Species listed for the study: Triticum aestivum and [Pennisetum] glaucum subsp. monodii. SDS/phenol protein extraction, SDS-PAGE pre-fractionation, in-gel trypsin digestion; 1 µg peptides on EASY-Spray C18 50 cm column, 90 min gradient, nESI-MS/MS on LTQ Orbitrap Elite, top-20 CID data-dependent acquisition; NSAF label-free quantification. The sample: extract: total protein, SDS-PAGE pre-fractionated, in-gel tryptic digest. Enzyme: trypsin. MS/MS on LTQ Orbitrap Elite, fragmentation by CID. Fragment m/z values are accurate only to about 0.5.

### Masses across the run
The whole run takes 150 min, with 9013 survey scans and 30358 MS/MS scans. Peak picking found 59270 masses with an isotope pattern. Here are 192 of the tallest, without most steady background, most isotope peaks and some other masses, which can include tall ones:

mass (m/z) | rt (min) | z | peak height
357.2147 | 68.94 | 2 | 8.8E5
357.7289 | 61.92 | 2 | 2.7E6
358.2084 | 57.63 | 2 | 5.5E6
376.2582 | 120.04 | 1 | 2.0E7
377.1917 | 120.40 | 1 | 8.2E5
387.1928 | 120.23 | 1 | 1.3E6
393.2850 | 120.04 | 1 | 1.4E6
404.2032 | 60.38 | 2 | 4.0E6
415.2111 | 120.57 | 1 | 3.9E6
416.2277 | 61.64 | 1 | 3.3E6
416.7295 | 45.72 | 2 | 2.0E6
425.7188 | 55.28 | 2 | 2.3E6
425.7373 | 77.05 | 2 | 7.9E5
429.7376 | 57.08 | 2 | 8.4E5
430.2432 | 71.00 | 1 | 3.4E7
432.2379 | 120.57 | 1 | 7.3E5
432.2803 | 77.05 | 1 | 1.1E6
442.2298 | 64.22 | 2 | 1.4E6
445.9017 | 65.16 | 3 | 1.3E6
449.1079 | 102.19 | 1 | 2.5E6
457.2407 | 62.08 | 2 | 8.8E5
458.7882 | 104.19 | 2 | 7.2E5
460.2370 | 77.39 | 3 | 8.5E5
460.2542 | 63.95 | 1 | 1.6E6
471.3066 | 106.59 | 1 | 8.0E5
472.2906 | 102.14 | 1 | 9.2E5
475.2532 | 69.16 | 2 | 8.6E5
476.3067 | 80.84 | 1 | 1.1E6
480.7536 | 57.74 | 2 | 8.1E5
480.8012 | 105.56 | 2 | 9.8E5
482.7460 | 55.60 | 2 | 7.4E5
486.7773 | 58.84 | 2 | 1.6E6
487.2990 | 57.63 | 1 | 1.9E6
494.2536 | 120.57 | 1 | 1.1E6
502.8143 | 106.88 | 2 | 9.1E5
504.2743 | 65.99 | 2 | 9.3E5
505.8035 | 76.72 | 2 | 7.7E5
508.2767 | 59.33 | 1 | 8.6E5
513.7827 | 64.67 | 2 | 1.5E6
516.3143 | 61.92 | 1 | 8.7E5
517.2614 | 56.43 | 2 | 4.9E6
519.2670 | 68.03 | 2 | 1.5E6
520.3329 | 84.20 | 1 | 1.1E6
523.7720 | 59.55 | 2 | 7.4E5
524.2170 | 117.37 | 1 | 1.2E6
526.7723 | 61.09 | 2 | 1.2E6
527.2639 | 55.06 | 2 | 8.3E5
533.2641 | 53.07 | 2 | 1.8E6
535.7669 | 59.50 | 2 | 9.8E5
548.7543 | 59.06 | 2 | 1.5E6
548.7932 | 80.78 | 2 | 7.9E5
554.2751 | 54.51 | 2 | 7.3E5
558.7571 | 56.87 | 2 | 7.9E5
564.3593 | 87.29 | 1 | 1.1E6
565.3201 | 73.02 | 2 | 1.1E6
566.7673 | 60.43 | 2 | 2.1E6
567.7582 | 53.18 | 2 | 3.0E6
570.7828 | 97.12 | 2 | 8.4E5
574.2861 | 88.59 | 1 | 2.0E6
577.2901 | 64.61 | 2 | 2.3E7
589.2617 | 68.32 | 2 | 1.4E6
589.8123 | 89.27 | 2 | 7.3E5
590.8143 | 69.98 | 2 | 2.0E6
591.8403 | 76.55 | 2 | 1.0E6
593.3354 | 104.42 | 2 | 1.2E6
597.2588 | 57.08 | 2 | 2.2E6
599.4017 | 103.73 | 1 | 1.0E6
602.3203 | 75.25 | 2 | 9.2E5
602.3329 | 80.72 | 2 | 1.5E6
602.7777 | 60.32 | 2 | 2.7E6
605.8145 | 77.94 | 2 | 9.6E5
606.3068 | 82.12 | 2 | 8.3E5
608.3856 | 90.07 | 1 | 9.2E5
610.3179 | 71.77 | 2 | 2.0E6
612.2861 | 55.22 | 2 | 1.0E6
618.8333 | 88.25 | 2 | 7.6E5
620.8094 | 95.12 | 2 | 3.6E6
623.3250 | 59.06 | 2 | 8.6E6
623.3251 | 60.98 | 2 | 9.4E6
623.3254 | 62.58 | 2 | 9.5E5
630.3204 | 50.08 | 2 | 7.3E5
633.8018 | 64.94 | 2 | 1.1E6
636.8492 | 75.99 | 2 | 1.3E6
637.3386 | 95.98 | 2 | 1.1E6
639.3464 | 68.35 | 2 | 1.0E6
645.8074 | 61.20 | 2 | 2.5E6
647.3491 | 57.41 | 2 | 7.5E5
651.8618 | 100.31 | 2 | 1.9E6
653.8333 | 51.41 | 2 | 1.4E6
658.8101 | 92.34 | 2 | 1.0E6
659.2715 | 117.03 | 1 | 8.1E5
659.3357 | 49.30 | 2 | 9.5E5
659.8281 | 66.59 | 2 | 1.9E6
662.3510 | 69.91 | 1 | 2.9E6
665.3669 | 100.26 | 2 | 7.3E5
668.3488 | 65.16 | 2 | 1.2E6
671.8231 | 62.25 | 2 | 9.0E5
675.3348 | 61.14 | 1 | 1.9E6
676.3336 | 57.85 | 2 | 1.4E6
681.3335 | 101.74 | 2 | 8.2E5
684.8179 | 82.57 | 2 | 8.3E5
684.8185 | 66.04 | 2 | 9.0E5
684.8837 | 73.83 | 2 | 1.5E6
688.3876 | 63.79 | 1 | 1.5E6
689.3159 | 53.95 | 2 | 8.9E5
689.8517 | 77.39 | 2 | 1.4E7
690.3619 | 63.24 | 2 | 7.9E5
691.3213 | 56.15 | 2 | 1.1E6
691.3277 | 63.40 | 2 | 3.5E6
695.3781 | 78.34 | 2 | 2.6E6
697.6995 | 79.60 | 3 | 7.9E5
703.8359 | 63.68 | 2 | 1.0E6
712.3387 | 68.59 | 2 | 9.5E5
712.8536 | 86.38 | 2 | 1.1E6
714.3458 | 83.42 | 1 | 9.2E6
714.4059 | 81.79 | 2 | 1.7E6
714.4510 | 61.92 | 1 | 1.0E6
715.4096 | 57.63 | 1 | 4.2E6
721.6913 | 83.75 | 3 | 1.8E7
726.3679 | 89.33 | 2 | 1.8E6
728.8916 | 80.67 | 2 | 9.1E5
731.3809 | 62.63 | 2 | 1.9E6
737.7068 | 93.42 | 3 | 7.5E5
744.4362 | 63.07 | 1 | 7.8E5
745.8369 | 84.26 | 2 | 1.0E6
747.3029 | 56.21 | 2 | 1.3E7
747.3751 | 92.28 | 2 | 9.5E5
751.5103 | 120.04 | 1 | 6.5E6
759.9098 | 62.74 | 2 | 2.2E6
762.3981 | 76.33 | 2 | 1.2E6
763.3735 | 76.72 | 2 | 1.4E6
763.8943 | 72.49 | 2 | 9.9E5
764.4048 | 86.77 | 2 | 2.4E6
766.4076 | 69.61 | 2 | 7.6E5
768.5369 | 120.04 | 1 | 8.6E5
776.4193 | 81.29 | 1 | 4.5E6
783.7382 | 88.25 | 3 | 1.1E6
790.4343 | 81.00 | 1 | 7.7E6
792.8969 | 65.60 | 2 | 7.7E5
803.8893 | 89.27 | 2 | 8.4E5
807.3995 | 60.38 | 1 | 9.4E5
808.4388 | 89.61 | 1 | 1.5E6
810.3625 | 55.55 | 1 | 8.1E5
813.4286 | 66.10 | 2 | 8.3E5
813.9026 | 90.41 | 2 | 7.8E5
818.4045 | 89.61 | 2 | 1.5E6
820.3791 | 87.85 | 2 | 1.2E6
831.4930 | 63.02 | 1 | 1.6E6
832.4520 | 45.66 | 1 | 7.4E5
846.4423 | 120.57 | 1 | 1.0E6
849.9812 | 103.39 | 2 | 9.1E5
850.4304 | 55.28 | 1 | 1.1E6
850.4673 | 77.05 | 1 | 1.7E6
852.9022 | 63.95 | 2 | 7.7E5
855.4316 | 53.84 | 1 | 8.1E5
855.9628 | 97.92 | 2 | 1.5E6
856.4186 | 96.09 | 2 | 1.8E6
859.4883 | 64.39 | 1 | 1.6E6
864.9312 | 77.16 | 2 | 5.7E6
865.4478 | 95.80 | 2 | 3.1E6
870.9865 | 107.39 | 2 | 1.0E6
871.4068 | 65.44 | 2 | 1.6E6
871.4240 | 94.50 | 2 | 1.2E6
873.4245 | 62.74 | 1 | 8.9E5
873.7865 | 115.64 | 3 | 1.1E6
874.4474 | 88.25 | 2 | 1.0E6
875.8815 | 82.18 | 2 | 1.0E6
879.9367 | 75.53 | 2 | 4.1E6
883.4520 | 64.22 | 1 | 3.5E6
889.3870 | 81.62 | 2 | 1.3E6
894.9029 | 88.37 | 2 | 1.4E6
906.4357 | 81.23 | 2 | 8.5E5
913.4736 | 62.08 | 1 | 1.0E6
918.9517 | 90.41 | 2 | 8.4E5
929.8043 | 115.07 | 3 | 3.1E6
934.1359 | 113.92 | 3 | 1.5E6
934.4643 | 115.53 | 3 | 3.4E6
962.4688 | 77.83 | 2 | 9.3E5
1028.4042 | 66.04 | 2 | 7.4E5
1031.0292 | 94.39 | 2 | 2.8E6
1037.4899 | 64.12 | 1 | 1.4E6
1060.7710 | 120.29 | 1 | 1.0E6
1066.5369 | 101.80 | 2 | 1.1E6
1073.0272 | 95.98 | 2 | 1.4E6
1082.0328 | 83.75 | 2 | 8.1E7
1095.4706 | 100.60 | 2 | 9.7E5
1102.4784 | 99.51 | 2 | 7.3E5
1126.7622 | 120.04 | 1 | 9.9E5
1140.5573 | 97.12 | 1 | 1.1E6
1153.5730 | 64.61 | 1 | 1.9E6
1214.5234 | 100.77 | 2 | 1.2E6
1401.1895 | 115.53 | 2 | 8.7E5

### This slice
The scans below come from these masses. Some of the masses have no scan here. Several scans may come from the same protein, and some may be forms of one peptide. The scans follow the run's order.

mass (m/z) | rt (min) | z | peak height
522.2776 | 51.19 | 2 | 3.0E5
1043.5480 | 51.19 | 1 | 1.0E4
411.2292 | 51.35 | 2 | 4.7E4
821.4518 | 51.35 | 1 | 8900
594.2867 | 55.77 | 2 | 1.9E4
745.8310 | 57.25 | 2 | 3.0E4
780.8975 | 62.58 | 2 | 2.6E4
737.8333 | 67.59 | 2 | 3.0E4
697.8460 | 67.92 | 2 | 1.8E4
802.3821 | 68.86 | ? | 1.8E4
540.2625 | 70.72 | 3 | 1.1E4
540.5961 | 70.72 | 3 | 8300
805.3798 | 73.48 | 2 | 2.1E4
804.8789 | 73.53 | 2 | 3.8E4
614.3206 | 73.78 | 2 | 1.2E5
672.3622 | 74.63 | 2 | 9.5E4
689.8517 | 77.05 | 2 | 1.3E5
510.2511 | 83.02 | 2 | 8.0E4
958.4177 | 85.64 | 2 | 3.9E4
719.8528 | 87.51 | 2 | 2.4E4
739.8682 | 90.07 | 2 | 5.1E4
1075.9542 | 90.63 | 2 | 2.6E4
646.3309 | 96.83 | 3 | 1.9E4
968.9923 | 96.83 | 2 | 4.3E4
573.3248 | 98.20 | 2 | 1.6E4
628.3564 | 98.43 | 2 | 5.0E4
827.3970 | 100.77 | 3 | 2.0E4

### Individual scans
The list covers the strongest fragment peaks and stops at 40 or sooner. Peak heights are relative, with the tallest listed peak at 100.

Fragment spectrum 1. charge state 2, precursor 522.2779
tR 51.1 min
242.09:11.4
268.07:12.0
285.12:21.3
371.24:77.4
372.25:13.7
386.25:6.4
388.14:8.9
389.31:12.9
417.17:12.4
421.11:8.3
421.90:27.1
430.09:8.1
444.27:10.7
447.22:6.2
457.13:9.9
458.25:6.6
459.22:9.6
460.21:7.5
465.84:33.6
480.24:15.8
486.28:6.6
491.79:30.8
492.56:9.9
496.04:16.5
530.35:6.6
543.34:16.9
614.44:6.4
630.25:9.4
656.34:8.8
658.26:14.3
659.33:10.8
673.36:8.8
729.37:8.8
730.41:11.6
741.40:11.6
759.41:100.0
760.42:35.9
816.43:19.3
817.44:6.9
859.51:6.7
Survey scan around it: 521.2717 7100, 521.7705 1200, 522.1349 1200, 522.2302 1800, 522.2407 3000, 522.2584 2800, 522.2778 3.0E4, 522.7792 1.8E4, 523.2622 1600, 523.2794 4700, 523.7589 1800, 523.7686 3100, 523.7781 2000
Annotation: 388.14 y3, 459.22 y4, 530.35 y5, 730.41 y7, 859.51 y8, 465.84 y9 2+, 656.34 b7, 371.24 y3-NH3, 486.28 a5, 372.25 y3-NH3 isotope
Best match: LAEAEAAVNR [99%]
Source protein: Adenine/guanine permease AZG2 (CFC21_056718, A0A9R1KBG6, Triticum aestivum)

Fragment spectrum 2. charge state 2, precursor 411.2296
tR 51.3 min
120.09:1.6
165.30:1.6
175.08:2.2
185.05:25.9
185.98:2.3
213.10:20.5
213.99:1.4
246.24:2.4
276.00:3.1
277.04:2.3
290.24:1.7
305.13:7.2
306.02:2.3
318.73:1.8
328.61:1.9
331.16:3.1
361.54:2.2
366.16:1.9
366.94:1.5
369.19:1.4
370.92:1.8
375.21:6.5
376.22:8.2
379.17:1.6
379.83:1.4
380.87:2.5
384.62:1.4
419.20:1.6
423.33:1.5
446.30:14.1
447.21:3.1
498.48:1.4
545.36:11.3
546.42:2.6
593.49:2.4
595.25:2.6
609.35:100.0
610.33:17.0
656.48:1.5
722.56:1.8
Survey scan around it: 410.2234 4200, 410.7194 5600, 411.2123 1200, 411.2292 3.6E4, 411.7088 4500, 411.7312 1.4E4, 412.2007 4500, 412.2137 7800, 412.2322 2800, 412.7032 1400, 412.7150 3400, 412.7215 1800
Annotation: 175.08 y1, 246.24 y2, 375.21 y3, 446.30 y4, 609.35 y5, 305.13 y5 2+, 213.10 b2, 376.22 b3, 185.05 a2, 610.33 y5 isotope
Best match: VLYAEAR [99%]
Source protein: Uncharacterized protein (LOC123125330, A0A3B6MVV0, Triticum aestivum)

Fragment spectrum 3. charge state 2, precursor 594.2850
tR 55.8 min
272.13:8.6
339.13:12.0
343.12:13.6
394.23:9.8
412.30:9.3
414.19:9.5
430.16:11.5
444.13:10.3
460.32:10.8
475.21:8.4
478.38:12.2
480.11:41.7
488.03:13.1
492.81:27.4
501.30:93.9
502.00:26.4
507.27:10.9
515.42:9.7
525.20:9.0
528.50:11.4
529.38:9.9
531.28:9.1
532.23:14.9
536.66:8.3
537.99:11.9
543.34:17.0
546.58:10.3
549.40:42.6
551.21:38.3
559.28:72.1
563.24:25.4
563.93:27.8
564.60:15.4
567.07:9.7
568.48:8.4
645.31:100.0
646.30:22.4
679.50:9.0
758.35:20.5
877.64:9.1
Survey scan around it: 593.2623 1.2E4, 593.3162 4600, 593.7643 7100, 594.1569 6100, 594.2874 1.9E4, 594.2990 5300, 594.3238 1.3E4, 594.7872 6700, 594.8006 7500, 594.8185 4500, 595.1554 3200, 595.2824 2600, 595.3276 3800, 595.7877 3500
Annotation: 645.31 y6, 758.35 y7, 537.99 y11 2+, 430.16 b5, 543.34 b6, 531.28 y5-NH3, 412.30 b5-H2O, 525.20 b6-H2O, 646.30 y6 isotope
Best match: LGGSDLPNDGSR [90%]
Source protein: HECT-type E3 ubiquitin transferase (LOC123187208, A0A3B6AR18, Triticum aestivum)

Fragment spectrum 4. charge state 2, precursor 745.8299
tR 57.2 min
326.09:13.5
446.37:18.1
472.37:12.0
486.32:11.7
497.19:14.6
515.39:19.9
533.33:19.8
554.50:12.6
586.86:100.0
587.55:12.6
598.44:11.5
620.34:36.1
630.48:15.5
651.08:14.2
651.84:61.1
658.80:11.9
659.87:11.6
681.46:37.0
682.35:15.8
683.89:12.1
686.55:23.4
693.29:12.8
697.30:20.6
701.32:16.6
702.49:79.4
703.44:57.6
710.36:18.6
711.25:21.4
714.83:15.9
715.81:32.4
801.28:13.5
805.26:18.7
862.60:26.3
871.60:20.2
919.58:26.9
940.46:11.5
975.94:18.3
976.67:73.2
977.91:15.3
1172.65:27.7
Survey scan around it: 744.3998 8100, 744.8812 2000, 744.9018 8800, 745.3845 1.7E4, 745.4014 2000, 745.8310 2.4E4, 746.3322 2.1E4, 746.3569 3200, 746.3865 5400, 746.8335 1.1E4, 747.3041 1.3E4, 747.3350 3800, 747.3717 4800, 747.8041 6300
Annotation: 446.37 y4, 533.33 y5, 620.34 y6, 862.60 y10, 919.58 y11, 976.67 y12, 1172.65 y14, 586.86 y14 2+, 515.39 b4, 686.55 b7, 871.60 b10, 497.19 b4-H2O, 554.50 b5-H2O, 940.46 b11-H2O
Best match: [+42.0106]-M[+15.9949]EPVGGGGGASSAAER [99%]
Source protein: Protein RER1 (LOC123156565, A0A1D6SBT2, Triticum aestivum)

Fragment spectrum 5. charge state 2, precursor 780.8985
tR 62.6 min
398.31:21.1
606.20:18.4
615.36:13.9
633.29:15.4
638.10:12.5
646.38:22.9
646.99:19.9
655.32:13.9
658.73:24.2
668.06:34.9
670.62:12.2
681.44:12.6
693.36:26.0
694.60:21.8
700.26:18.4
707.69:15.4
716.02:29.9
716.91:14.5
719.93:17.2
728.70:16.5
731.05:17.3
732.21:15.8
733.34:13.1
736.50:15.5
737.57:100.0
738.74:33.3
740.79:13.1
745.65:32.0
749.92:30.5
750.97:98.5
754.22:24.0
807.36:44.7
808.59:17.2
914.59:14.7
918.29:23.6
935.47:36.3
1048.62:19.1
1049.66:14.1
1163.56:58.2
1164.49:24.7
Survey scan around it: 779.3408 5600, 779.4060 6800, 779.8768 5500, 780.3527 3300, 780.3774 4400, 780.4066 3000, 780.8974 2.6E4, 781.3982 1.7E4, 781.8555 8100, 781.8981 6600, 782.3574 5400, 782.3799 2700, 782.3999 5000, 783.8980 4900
Annotation: 606.20 y5, 693.36 y6, 807.36 y7, 935.47 y8, 1048.62 y9, 1163.56 y10, 668.06 y11 2+, 398.31 b3, 736.50 b6-H2O, 1049.66 y9 isotope, 1164.49 y10 isotope
Best match: LLK[+43.0058]DLQNSNEESK [85%] or [+43.0058]-LLKDLQNSNEESK [5%]
The doubt is over which residue is modified.
Source protein: t-SNARE coiled-coil homology domain-containing protein (CFC21_076511, A0A9R1KYI9, Triticum aestivum)

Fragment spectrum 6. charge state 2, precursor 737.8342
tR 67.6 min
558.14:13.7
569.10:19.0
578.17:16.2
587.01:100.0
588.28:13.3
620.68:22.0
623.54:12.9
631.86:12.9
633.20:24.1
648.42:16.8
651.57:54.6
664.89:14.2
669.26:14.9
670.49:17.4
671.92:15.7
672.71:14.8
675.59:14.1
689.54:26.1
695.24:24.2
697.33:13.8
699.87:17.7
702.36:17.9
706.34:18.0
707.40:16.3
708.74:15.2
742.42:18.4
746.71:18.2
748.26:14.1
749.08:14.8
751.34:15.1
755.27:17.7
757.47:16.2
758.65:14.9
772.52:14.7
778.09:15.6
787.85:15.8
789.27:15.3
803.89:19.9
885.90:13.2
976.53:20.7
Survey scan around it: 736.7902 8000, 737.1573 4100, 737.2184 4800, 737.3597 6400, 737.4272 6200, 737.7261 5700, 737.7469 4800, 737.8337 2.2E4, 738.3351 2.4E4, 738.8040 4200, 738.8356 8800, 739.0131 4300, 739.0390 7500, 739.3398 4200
Against scan 4, the neutral mass is about 15.99 Da lighter. Recurring here: scan 4's y12 and y14 2+. Shifted by that mass: that scan's b7 to 670.49.
Annotation: 976.53 y12, 587.01 y14 2+, 651.57 y15 2+, 670.49 b7
Best match: [+42.0106]-MEPVGGGGGASSAAER [90%]
Source protein: Protein RER1 (LOC123156565, A0A1D6SBT2, Triticum aestivum)

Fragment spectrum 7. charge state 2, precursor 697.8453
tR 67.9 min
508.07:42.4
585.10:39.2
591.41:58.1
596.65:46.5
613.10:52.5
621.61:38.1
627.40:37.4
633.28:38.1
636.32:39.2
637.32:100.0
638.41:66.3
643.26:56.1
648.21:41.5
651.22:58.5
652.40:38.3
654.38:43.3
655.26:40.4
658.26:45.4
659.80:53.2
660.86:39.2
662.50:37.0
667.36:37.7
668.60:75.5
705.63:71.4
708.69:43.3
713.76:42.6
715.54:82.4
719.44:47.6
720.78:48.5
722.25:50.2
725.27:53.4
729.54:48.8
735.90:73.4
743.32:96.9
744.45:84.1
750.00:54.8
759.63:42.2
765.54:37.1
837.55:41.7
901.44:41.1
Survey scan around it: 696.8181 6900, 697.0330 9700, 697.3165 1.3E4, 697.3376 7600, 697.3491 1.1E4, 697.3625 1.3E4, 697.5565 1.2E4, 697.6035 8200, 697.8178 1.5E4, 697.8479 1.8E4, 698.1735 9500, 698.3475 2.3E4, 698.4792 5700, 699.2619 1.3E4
Annotation: 508.07 y4, 637.32 y5
Best match: LVDETSLEVM[+15.9949]SR [90%]
Source protein: Reverse transcriptase domain-containing protein (CAMPLR22A2D_LOCUS3174, A0A7H4LIX4, Triticum aestivum)

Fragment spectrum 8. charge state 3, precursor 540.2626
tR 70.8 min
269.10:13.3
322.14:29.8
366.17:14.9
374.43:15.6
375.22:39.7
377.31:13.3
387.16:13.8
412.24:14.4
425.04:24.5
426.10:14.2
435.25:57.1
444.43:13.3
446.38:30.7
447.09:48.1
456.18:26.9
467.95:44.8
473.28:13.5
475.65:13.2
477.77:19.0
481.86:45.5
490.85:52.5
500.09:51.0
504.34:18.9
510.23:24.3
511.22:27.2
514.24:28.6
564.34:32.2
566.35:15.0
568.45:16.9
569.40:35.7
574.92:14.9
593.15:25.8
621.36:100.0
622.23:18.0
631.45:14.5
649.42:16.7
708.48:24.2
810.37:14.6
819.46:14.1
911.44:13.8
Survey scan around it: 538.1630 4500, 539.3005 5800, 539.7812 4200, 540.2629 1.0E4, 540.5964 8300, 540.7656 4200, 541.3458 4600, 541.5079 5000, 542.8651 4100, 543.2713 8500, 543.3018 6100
Annotation: 322.14 y2, 435.25 y3, 564.34 y4, 621.36 y5, 708.48 y6, 566.35 b5, 810.37 b7, 911.44 b8, 456.18 b8 2+, 500.09 b9 2+, 649.42 b12 2+, 490.85 b9-H2O 2+, 622.23 y5 isotope
Best match: LSHLDEDTSGELFR [99%]
Source protein: NB-ARC domain-containing protein (LOC123185144, A0A3B5XSY2, Triticum aestivum)

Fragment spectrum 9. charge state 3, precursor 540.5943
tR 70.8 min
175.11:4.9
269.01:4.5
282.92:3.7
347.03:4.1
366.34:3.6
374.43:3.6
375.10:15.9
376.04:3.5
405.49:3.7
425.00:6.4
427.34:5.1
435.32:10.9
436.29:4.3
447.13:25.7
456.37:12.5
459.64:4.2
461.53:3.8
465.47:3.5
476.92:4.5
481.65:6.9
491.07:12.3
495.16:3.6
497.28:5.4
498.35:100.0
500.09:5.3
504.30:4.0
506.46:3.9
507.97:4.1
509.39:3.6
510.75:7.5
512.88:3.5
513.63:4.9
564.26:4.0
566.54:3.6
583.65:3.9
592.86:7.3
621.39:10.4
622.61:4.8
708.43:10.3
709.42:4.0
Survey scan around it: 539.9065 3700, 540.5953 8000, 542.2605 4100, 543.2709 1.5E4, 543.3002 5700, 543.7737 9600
Annotation: 175.11 y1, 435.32 y3, 564.26 y4, 621.39 y5, 708.43 y6, 456.37 b8 2+, 592.86 b11 2+, 447.13 b8-H2O 2+, 491.07 b9-H2O 2+, 436.29 y3 isotope, 709.42 y6 isotope
Best match: LSHLDEDTSGELFR as its M+1 isotope [99%]
Source protein: NB-ARC domain-containing protein (LOC123185144, A0A3B5XSY2, Triticum aestivum)

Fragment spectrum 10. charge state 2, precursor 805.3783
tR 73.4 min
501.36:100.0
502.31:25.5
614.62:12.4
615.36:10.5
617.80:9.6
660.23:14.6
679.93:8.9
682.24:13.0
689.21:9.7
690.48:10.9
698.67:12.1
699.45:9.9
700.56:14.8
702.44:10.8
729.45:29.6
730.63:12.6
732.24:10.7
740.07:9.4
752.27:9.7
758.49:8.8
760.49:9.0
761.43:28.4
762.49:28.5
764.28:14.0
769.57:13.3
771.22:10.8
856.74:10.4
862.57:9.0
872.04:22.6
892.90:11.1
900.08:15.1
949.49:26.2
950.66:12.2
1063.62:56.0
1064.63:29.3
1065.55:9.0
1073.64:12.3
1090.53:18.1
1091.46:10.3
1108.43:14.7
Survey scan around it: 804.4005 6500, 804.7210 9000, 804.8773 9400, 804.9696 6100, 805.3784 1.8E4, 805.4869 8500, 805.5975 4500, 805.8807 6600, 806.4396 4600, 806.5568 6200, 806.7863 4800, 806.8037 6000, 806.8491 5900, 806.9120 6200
Annotation: 501.36 y5, 614.62 y6, 729.45 y7, 949.49 y9, 1063.62 y10, 660.23 b6, 1108.43 b10, 1090.53 b10-H2O, 502.31 y5 isotope, 730.63 y7 isotope, 950.66 y9 isotope, 1064.63 y10 isotope, 1091.46 b10-H2O isotope
Best match: EDTSINGYDIPAGTR as its M+1 isotope [99%]
Source protein: Uncharacterized protein (LOC123111960, A0A3B6LM36, Triticum aestivum)

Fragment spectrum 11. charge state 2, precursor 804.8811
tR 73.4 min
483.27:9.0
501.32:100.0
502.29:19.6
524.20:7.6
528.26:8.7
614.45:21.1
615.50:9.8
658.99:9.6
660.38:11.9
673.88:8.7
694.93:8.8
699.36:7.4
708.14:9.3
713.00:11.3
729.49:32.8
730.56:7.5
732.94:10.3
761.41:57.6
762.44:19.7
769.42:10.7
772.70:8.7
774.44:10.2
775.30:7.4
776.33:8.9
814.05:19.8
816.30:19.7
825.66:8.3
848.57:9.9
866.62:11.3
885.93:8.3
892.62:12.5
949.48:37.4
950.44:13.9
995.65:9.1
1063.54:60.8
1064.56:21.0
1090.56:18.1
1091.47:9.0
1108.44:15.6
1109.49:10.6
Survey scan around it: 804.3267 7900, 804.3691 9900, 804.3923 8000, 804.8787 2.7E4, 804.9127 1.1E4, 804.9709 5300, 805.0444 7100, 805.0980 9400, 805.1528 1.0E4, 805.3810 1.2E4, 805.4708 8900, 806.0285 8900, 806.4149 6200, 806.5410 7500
Annotation: 501.32 y5, 614.45 y6, 729.49 y7, 892.62 y8, 949.48 y9, 1063.54 y10, 660.38 b6, 1108.44 b10, 528.26 b5-H2O, 699.36 b7-H2O, 1090.56 b10-H2O, 502.29 y5 isotope, 615.50 y6 isotope, 730.56 y7 isotope, 950.44 y9 isotope, 1064.56 y10 isotope, 1109.49 b10 isotope
Best match: EDTSINGYDIPAGTR [90%]
Source protein: Uncharacterized protein (LOC123111960, A0A3B6LM36, Triticum aestivum)

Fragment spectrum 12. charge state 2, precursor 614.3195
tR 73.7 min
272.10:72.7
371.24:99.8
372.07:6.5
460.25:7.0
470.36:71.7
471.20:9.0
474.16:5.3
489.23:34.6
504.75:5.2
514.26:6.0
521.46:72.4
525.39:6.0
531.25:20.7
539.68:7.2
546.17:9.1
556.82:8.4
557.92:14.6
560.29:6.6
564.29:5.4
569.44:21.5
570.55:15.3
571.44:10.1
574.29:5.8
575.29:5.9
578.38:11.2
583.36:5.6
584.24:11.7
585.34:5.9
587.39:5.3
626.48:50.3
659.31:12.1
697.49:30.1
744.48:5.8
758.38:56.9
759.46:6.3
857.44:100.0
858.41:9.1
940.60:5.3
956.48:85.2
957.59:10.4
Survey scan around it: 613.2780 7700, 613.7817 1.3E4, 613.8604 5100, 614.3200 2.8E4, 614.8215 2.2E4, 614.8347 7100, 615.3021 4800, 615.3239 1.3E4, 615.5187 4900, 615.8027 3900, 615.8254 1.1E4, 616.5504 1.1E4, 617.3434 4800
Annotation: 272.10 y2, 371.24 y3, 470.36 y4, 569.44 y5, 626.48 y6, 697.49 y7, 940.60 y10, 557.92 y12 2+, 460.25 b5, 531.25 b6, 659.31 b8, 758.38 b9, 857.44 b10, 956.48 b11, 584.24 b7-H2O, 574.29 a7, 372.07 y3 isotope, 471.20 y4 isotope, 585.34 b7-H2O isotope, 759.46 b9 isotope, 858.41 b10 isotope, 957.59 b11 isotope
Best match: [+42.0106]-ASSGDAAGVVVPR [99%]
Source protein: UBC core domain-containing protein (CFC21_070093, A0A9R1HSI0, Triticum aestivum)

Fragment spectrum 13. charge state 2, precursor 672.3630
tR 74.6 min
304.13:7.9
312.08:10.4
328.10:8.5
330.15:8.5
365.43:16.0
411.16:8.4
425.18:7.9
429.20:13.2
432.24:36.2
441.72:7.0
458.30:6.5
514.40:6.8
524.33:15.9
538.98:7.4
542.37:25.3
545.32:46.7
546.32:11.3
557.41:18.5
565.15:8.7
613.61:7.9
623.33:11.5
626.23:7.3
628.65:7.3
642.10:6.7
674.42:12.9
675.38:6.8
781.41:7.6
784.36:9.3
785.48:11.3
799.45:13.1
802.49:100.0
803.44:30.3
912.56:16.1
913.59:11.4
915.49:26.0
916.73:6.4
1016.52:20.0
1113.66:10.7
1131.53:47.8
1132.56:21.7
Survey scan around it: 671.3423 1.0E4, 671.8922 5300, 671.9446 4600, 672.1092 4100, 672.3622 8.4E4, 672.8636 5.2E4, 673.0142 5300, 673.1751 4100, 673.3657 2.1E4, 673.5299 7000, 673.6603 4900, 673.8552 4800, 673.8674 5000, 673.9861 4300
Annotation: 304.13 y2, 432.24 y3, 545.32 y4, 674.42 y5, 802.49 y6, 915.49 y7, 458.30 y7 2+, 1016.52 y8, 1131.53 y9, 328.10 b3, 429.20 b4, 542.37 b5, 799.45 b7, 912.56 b8, 784.36 y6-H2O, 785.48 y6-NH3, 1113.66 y9-H2O, 557.41 y9-H2O 2+, 411.16 b4-H2O, 524.33 b5-H2O, 781.41 b7-H2O, 514.40 a5, 546.32 y4 isotope, 675.38 y5 isotope, 803.44 y6 isotope, 913.59 b8 isotope, 1132.56 y9 isotope
Best match: VLDTLQEIQER [99%]
Source protein: t-SNARE coiled-coil homology domain-containing protein (CFC21_076511, A0A9R1KYI9, Triticum aestivum)

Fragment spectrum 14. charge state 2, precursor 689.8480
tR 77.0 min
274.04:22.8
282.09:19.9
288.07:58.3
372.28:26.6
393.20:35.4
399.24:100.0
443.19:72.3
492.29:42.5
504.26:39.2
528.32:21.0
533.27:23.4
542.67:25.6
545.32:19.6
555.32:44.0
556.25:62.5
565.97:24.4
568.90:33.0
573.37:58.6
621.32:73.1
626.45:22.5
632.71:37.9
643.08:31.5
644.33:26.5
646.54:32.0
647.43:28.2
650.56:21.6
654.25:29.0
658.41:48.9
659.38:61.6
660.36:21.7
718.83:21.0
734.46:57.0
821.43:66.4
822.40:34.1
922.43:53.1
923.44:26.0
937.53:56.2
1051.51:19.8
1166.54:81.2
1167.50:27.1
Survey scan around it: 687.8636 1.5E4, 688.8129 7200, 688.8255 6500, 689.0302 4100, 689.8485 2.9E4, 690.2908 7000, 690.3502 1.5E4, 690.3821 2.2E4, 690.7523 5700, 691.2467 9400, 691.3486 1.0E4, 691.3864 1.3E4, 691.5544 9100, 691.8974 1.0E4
Annotation: 393.20 y3, 492.29 y4, 621.32 y5, 734.46 y6, 821.43 y7, 922.43 y8, 1051.51 y9, 1166.54 y10, 822.40 y7 isotope, 923.44 y8 isotope, 1167.50 y10 isotope
Best match: LVDETSLEVMSR [99%]
Source protein: Reverse transcriptase domain-containing protein (CAMPLR22A2D_LOCUS3174, A0A7H4LIX4, Triticum aestivum)

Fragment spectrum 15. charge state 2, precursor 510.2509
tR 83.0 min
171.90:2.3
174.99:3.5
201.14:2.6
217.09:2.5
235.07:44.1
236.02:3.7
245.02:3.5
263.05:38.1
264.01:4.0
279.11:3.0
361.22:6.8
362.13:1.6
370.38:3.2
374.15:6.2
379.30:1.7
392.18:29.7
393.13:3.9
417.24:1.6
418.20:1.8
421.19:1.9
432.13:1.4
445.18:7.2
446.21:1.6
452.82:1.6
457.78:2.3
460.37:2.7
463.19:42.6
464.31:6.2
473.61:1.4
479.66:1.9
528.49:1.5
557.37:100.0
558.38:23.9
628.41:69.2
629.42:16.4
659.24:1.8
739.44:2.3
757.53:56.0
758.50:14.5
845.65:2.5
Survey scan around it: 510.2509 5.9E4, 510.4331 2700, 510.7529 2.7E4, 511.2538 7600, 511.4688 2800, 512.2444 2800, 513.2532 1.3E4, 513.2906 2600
Annotation: 361.22 y2, 460.37 y3, 557.37 y4, 279.11 y4 2+, 628.41 y5, 757.53 y6, 263.05 b2, 392.18 b3, 463.19 b4, 739.44 y6-H2O, 370.38 y6-H2O 2+, 245.02 b2-H2O, 374.15 b3-H2O, 445.18 b4-H2O, 235.07 a2, 362.13 y2 isotope, 393.13 b3 isotope, 464.31 b4 isotope, 558.38 y4 isotope, 629.42 y5 isotope, 758.50 y6 isotope
Best match: DFEAPVWR [99%]
Source protein: Uncharacterized protein (CFC21_019287, A0A9R1J4Y9, Triticum aestivum)

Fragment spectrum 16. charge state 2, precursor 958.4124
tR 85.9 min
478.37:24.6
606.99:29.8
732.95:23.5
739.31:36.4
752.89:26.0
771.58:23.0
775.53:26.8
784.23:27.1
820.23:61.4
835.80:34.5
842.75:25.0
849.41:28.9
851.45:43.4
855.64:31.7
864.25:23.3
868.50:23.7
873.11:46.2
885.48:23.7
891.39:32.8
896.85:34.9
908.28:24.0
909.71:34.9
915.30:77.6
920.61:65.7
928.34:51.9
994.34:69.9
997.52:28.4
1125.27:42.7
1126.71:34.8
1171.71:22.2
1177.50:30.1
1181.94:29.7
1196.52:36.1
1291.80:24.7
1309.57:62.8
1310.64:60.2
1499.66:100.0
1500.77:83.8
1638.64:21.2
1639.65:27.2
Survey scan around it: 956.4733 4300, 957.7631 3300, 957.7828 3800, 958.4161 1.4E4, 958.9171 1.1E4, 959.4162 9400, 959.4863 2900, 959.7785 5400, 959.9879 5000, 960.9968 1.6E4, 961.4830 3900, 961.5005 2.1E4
Annotation: 478.37 y4, 1177.50 y10, 1499.66 y13, 739.31 b7, 868.50 b8, 997.52 b9, 1196.52 b11, 1309.57 b12, 1638.64 b15, 1310.64 b12 isotope, 1500.77 y13 isotope
Best match: ASEEPPQEEQAIEEAMQ [99%]
Source protein: Uncharacterized protein (CFC21_019287, A0A9R1J4Y9, Triticum aestivum)

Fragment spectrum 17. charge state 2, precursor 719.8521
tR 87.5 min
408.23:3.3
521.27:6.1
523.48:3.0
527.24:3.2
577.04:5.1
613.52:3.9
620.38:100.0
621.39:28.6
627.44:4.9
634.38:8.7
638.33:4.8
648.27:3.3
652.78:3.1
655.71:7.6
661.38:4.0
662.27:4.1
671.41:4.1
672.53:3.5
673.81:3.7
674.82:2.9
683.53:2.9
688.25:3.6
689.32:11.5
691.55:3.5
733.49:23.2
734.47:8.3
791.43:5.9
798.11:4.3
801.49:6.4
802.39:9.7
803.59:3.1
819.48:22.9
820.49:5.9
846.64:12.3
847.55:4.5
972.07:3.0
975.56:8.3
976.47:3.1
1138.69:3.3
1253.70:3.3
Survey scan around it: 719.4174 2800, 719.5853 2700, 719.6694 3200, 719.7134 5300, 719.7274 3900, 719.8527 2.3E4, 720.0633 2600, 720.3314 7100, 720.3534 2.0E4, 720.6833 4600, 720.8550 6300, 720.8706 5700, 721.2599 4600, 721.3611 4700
Annotation: 523.48 y5, 620.38 y6, 733.49 y7, 846.64 y8, 975.56 y9, 1138.69 y10, 1253.70 y11, 627.44 y11 2+, 691.55 y12 2+, 819.48 b7, 689.32 b6-NH3, 801.49 b7-H2O, 802.39 b7-NH3, 791.43 a7, 621.39 y6 isotope, 734.47 y7 isotope, 820.49 b7 isotope, 847.55 y8 isotope, 976.47 y9 isotope
Best match: GQDYELLPFGSGR [99%]
Source protein: Uncharacterized protein (LOC123111960, A0A3B6LM36, Triticum aestivum)

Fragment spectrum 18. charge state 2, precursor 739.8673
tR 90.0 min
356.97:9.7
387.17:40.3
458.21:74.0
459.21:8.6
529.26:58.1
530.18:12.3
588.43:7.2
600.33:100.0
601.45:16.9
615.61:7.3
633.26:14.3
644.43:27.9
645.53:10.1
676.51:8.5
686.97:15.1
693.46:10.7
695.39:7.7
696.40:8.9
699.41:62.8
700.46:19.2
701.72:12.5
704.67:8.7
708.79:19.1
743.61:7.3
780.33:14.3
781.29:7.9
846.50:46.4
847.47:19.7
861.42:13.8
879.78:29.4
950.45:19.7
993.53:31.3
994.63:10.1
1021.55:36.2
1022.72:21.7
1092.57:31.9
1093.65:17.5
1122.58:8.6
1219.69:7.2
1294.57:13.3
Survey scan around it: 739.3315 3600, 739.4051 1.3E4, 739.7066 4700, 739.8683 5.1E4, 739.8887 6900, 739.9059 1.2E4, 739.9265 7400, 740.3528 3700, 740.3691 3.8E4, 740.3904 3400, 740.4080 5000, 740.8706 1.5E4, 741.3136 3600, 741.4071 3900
Annotation: 387.17 y3, 458.21 y4, 529.26 y5, 600.33 y6, 699.41 y7, 846.50 y8, 993.53 y9, 1122.58 y10, 1294.57 y12, 704.67 y13 2+, 633.26 b6, 780.33 b7, 950.45 b9, 1021.55 b10, 1092.57 b11, 1219.69 y11-H2O, 695.39 y13-H2O 2+, 861.42 b8-H2O, 459.21 y4 isotope, 530.18 y5 isotope, 601.45 y6 isotope, 700.46 y7 isotope, 781.29 b7 isotope, 847.47 y8 isotope, 994.63 y9 isotope, 1022.72 b10 isotope, 1093.65 b11 isotope
Best match: ALGDEFFVAAAPDR [99%]
Source protein: Uncharacterized protein (LOC123125330, A0A3B6MVV0, Triticum aestivum)

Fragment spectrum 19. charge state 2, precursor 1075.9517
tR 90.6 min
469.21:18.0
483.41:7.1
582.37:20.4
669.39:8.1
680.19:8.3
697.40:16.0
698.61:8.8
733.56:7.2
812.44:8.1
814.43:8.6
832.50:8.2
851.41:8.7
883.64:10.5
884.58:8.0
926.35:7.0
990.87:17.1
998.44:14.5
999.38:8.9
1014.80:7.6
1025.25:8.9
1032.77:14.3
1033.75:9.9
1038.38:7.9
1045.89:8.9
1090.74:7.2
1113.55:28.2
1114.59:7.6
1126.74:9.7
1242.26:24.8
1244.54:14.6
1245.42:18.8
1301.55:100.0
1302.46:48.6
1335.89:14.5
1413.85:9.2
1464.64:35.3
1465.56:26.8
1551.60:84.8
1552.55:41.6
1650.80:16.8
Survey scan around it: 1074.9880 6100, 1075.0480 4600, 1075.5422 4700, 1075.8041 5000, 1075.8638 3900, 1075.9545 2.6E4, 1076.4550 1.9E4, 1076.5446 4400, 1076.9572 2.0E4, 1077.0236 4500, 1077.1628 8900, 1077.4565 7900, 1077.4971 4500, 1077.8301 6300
Annotation: 469.21 y3, 697.40 y5, 812.44 y6, 883.64 y7, 998.44 y8, 1113.55 y9, 1244.54 y10, 1301.55 y11, 1464.64 y12, 1551.60 y13, 1650.80 y14, 990.87 y18 2+, 1038.38 b11, 483.41 b6-H2O, 669.39 b8-H2O, 832.50 b9-H2O, 582.37 y4 or b7-H2O, 999.38 y8 isotope, 1114.59 y9 isotope, 1302.46 y11 isotope, 1465.56 y12 isotope, 1552.55 y13 isotope
Best match: GIGDGTVSYGMDDADDIYMR [99%]
Source protein: UBC core domain-containing protein (CFC21_070093, A0A9R1HSI0, Triticum aestivum)

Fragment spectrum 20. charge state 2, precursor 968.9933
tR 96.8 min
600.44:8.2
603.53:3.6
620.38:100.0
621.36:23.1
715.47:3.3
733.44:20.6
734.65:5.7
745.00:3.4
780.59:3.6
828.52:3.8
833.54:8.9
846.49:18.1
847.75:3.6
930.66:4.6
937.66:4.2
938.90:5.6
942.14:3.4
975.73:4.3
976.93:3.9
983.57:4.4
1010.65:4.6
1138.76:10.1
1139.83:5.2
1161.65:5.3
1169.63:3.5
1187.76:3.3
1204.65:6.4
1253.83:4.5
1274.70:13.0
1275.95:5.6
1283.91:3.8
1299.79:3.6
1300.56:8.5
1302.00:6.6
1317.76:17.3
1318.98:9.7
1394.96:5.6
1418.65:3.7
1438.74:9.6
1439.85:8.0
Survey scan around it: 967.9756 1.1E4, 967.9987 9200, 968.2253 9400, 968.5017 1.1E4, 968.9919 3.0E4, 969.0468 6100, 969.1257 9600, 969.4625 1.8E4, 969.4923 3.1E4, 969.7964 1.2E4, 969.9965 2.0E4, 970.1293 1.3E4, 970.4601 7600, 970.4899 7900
Against scan 17, the neutral mass is about 498.28 Da heavier. The peaks in common include that scan's y6, y7, y8, y9 and y10. Shifted by that mass: that scan's b7 to 1317.76 (b11 here).
Annotation: 620.38 y6, 733.44 y7, 846.49 y8, 975.73 y9, 1138.76 y10, 1438.74 y13, 1204.65 b10, 1317.76 b11, 715.47 y7-H2O, 828.52 y8-H2O, 1187.76 b10-NH3, 1299.79 b11-H2O, 1300.56 b11-NH3, 621.36 y6 isotope, 1139.83 y10 isotope, 1439.85 y13 isotope
Best match: LDVK[+43.0058]GQDYELLPFGSGR [60%] or [+43.0058]-LDVKGQDYELLPFGSGR [25%]
The doubt is over which residue is modified.
Source protein: Uncharacterized protein (LOC123111960, A0A3B6LM36, Triticum aestivum)

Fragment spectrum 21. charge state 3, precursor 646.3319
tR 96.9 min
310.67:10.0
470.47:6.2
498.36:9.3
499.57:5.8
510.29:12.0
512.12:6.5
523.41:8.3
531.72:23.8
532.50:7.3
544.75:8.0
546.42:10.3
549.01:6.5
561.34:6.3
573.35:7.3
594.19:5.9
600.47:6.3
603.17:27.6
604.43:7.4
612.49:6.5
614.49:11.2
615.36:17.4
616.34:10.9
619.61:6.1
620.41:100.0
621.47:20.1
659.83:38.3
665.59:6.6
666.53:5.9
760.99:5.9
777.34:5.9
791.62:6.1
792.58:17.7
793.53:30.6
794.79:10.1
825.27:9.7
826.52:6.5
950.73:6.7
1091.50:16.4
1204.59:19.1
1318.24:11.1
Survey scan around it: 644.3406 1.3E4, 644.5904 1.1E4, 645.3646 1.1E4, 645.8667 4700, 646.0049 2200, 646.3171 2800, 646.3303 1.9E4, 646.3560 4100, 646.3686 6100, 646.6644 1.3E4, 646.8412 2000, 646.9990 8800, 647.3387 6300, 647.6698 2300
Annotation: 523.41 y5, 620.41 y6, 310.67 y6 2+, 1091.50 b9, 546.42 b9 2+, 1204.59 b10, 659.83 b11 2+, 621.47 y6 isotope
Best match: LDVK[+43.0058]GQDYELLPFGSGR [25%] or [+43.0058]-LDVKGQDYELLPFGSGR [15%]
The doubt is over which residue is modified.
Source protein: Uncharacterized protein (LOC123111960, A0A3B6LM36, Triticum aestivum), if the peptide is right

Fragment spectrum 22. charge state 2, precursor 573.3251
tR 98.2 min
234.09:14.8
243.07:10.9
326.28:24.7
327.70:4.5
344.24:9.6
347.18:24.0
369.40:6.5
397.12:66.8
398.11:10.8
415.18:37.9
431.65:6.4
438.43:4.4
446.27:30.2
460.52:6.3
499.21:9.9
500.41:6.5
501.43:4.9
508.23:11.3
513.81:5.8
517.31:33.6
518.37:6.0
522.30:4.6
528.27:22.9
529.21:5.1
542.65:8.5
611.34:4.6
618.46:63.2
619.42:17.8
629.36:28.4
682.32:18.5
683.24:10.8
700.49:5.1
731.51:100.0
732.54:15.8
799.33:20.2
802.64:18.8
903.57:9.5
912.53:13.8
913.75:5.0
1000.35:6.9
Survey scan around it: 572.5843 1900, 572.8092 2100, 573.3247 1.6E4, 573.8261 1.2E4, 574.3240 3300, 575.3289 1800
Annotation: 234.09 y2, 347.18 y3, 446.27 y4, 517.31 y5, 618.46 y6, 731.51 y7, 802.64 y8, 903.57 y9, 243.07 b2, 344.24 b3, 415.18 b4, 528.27 b5, 629.36 b6, 700.49 b7, 799.33 b8, 912.53 b9, 326.28 b3-H2O, 397.12 b4-H2O, 611.34 b6-H2O, 682.32 b7-H2O, 398.11 b4-H2O isotope, 518.37 y5 isotope, 529.21 b5 isotope, 619.42 y6 isotope, 683.24 b7-H2O isotope, 732.54 y7 isotope
Best match: [+42.0106]-AETAITAVLSK [99%]
Source protein: NB-ARC domain-containing protein (LOC123185144, A0A3B5XSY2, Triticum aestivum)

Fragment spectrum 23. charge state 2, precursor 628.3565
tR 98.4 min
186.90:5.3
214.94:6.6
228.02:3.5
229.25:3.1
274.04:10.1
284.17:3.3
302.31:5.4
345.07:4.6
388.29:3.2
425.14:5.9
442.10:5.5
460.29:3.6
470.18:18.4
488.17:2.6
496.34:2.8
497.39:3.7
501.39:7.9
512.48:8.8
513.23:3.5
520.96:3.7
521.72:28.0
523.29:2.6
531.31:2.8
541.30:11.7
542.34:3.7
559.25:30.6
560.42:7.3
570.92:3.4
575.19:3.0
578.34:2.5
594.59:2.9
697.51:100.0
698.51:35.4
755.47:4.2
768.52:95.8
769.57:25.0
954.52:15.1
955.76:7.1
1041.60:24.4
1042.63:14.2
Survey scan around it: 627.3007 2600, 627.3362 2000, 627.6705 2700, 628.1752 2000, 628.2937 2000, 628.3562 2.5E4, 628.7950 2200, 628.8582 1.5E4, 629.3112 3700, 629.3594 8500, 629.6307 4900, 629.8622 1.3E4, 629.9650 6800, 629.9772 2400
Annotation: 388.29 y4, 501.39 y5, 697.51 y7, 768.52 y8, 954.52 y9, 1041.60 y10, 521.72 y10 2+, 570.92 y11 2+, 488.17 b4, 559.25 b5, 755.47 b7, 512.48 y10-H2O 2+, 284.17 b3-H2O, 470.18 b4-H2O, 541.30 b5-H2O, 274.04 a3, 460.29 a4, 531.31 a5, 542.34 b5-H2O isotope, 560.42 b5 isotope, 698.51 y7 isotope, 769.57 y8 isotope, 1042.63 y10 isotope
Best match: DVSWAPVLGLAK [99%]
Source protein: Uncharacterized protein (CFC21_019287, A0A9R1J4Y9, Triticum aestivum)

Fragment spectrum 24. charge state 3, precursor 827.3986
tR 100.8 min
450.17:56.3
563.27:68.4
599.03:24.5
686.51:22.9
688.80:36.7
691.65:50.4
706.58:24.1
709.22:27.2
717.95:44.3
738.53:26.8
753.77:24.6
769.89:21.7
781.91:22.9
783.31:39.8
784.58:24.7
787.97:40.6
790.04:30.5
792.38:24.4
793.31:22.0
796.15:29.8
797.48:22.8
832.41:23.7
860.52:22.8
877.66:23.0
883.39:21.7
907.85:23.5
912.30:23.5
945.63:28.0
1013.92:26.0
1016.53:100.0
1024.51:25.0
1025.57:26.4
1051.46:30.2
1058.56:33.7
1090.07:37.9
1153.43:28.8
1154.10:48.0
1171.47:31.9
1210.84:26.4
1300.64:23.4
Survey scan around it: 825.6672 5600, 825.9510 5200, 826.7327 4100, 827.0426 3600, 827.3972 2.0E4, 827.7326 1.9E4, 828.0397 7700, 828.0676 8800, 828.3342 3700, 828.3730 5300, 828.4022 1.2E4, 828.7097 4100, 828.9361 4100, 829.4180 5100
Annotation: 450.17 y3, 563.27 y4, 691.65 y5, 945.63 b8, 1058.56 b9, 1171.47 b10, 1300.64 b11, 1153.43 b20 2+ or b10-H2O
Best match: ADEETIDK[+43.0058]LIETGDSEQIFQR [65%] or [+43.0058]-ADEETIDKLIETGDSEQIFQR [15%]
The doubt is over which residue is modified.
Source protein: t-SNARE coiled-coil homology domain-containing protein (CFC21_076511, A0A9R1KYI9, Triticum aestivum), if the peptide is right

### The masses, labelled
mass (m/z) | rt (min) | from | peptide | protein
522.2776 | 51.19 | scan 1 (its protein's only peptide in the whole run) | LAEAEAAVNR | Adenine/guanine permease AZG2 (A0A9R1KBG6) (rests on one peptide)
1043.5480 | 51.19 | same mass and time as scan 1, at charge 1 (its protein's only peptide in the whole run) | LAEAEAAVNR | Adenine/guanine permease AZG2 (A0A9R1KBG6) (rests on one peptide)
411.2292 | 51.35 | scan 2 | VLYAEAR | Uncharacterized protein (A0A3B6MVV0)
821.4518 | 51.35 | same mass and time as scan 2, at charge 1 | VLYAEAR | Uncharacterized protein (A0A3B6MVV0)
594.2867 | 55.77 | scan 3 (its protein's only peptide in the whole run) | LGGSDLPNDGSR | HECT-type E3 ubiquitin transferase (A0A3B6AR18) (rests on one peptide)
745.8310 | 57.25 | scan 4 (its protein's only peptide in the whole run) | [+42.0106]-M[+15.9949]EPVGGGGGASSAAER | Protein RER1 (A0A1D6SBT2) (rests on one peptide)
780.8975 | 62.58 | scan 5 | LLK[+43.0058]DLQNSNEESK (site uncertain) | t-SNARE coiled-coil homology domain-containing protein (A0A9R1KYI9)
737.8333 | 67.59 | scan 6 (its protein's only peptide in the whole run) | [+42.0106]-MEPVGGGGGASSAAER | Protein RER1 (A0A1D6SBT2) (rests on one peptide)
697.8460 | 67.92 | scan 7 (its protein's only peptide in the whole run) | LVDETSLEVM[+15.9949]SR | Reverse transcriptase domain-containing protein (A0A7H4LIX4) (rests on one peptide)
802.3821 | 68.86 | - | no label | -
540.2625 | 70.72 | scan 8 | LSHLDEDTSGELFR | NB-ARC domain-containing protein (A0A3B5XSY2)
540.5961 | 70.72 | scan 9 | LSHLDEDTSGELFR as its M+1 isotope | NB-ARC domain-containing protein (A0A3B5XSY2)
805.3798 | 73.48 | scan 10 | EDTSINGYDIPAGTR as its M+1 isotope | Uncharacterized protein (A0A3B6LM36)
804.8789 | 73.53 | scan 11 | EDTSINGYDIPAGTR | Uncharacterized protein (A0A3B6LM36)
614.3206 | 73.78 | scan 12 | [+42.0106]-ASSGDAAGVVVPR | UBC core domain-containing protein (A0A9R1HSI0)
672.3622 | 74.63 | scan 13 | VLDTLQEIQER | t-SNARE coiled-coil homology domain-containing protein (A0A9R1KYI9)
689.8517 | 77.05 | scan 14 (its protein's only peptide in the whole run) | LVDETSLEVMSR | Reverse transcriptase domain-containing protein (A0A7H4LIX4) (rests on one peptide)
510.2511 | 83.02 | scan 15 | DFEAPVWR | Uncharacterized protein (A0A9R1J4Y9)
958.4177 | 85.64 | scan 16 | ASEEPPQEEQAIEEAMQ | Uncharacterized protein (A0A9R1J4Y9)
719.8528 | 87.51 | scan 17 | GQDYELLPFGSGR | Uncharacterized protein (A0A3B6LM36)
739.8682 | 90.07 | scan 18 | ALGDEFFVAAAPDR | Uncharacterized protein (A0A3B6MVV0)
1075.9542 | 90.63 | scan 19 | GIGDGTVSYGMDDADDIYMR | UBC core domain-containing protein (A0A9R1HSI0)
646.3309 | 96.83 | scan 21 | LDVK[+43.0058]GQDYELLPFGSGR (only a guess) | Uncharacterized protein (A0A3B6LM36), if the peptide is right
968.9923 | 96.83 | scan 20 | LDVK[+43.0058]GQDYELLPFGSGR (site uncertain) | Uncharacterized protein (A0A3B6LM36)
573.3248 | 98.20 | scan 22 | [+42.0106]-AETAITAVLSK | NB-ARC domain-containing protein (A0A3B5XSY2)
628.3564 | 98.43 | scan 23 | DVSWAPVLGLAK | Uncharacterized protein (A0A9R1J4Y9)
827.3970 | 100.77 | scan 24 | ADEETIDK[+43.0058]LIETGDSEQIFQR (uncertain) | t-SNARE coiled-coil homology domain-containing protein (A0A9R1KYI9), if the peptide is right

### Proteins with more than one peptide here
- Scans 2 and 18: 2 peptides of Uncharacterized protein (LOC123125330, A0A3B6MVV0, Triticum aestivum). These scans cover residues 34-40 and 97-110 of its 287 residues.
- Scans 5 and 13: 2 peptides of t-SNARE coiled-coil homology domain-containing protein (CFC21_076511, A0A9R1KYI9, Triticum aestivum). These scans cover residues 59-71 and 205-215 of its 306 residues. Scan 24 may belong here too.
- Scans 8, 9 and 22: 2 peptides of NB-ARC domain-containing protein (LOC123185144, A0A3B5XSY2, Triticum aestivum). These scans cover residues 2-12 and 328-341 of its 889 residues.
- Scans 10, 11, 17 and 20: 3 peptides of Uncharacterized protein (LOC123111960, A0A3B6LM36, Triticum aestivum). These scans cover residues 389-403 and 434-450 of its 516 residues. Scan 21 may belong here too.
- Scans 12 and 19: 2 peptides of UBC core domain-containing protein (CFC21_070093, A0A9R1HSI0, Triticum aestivum). These scans cover residues 2-14 and 28-47 of its 146 residues.
- Scans 15, 16 and 23: 3 peptides of Uncharacterized protein (CFC21_019287, A0A9R1J4Y9, Triticum aestivum). These scans cover residues 215-226, 257-264 and 301-317 of its 317 residues.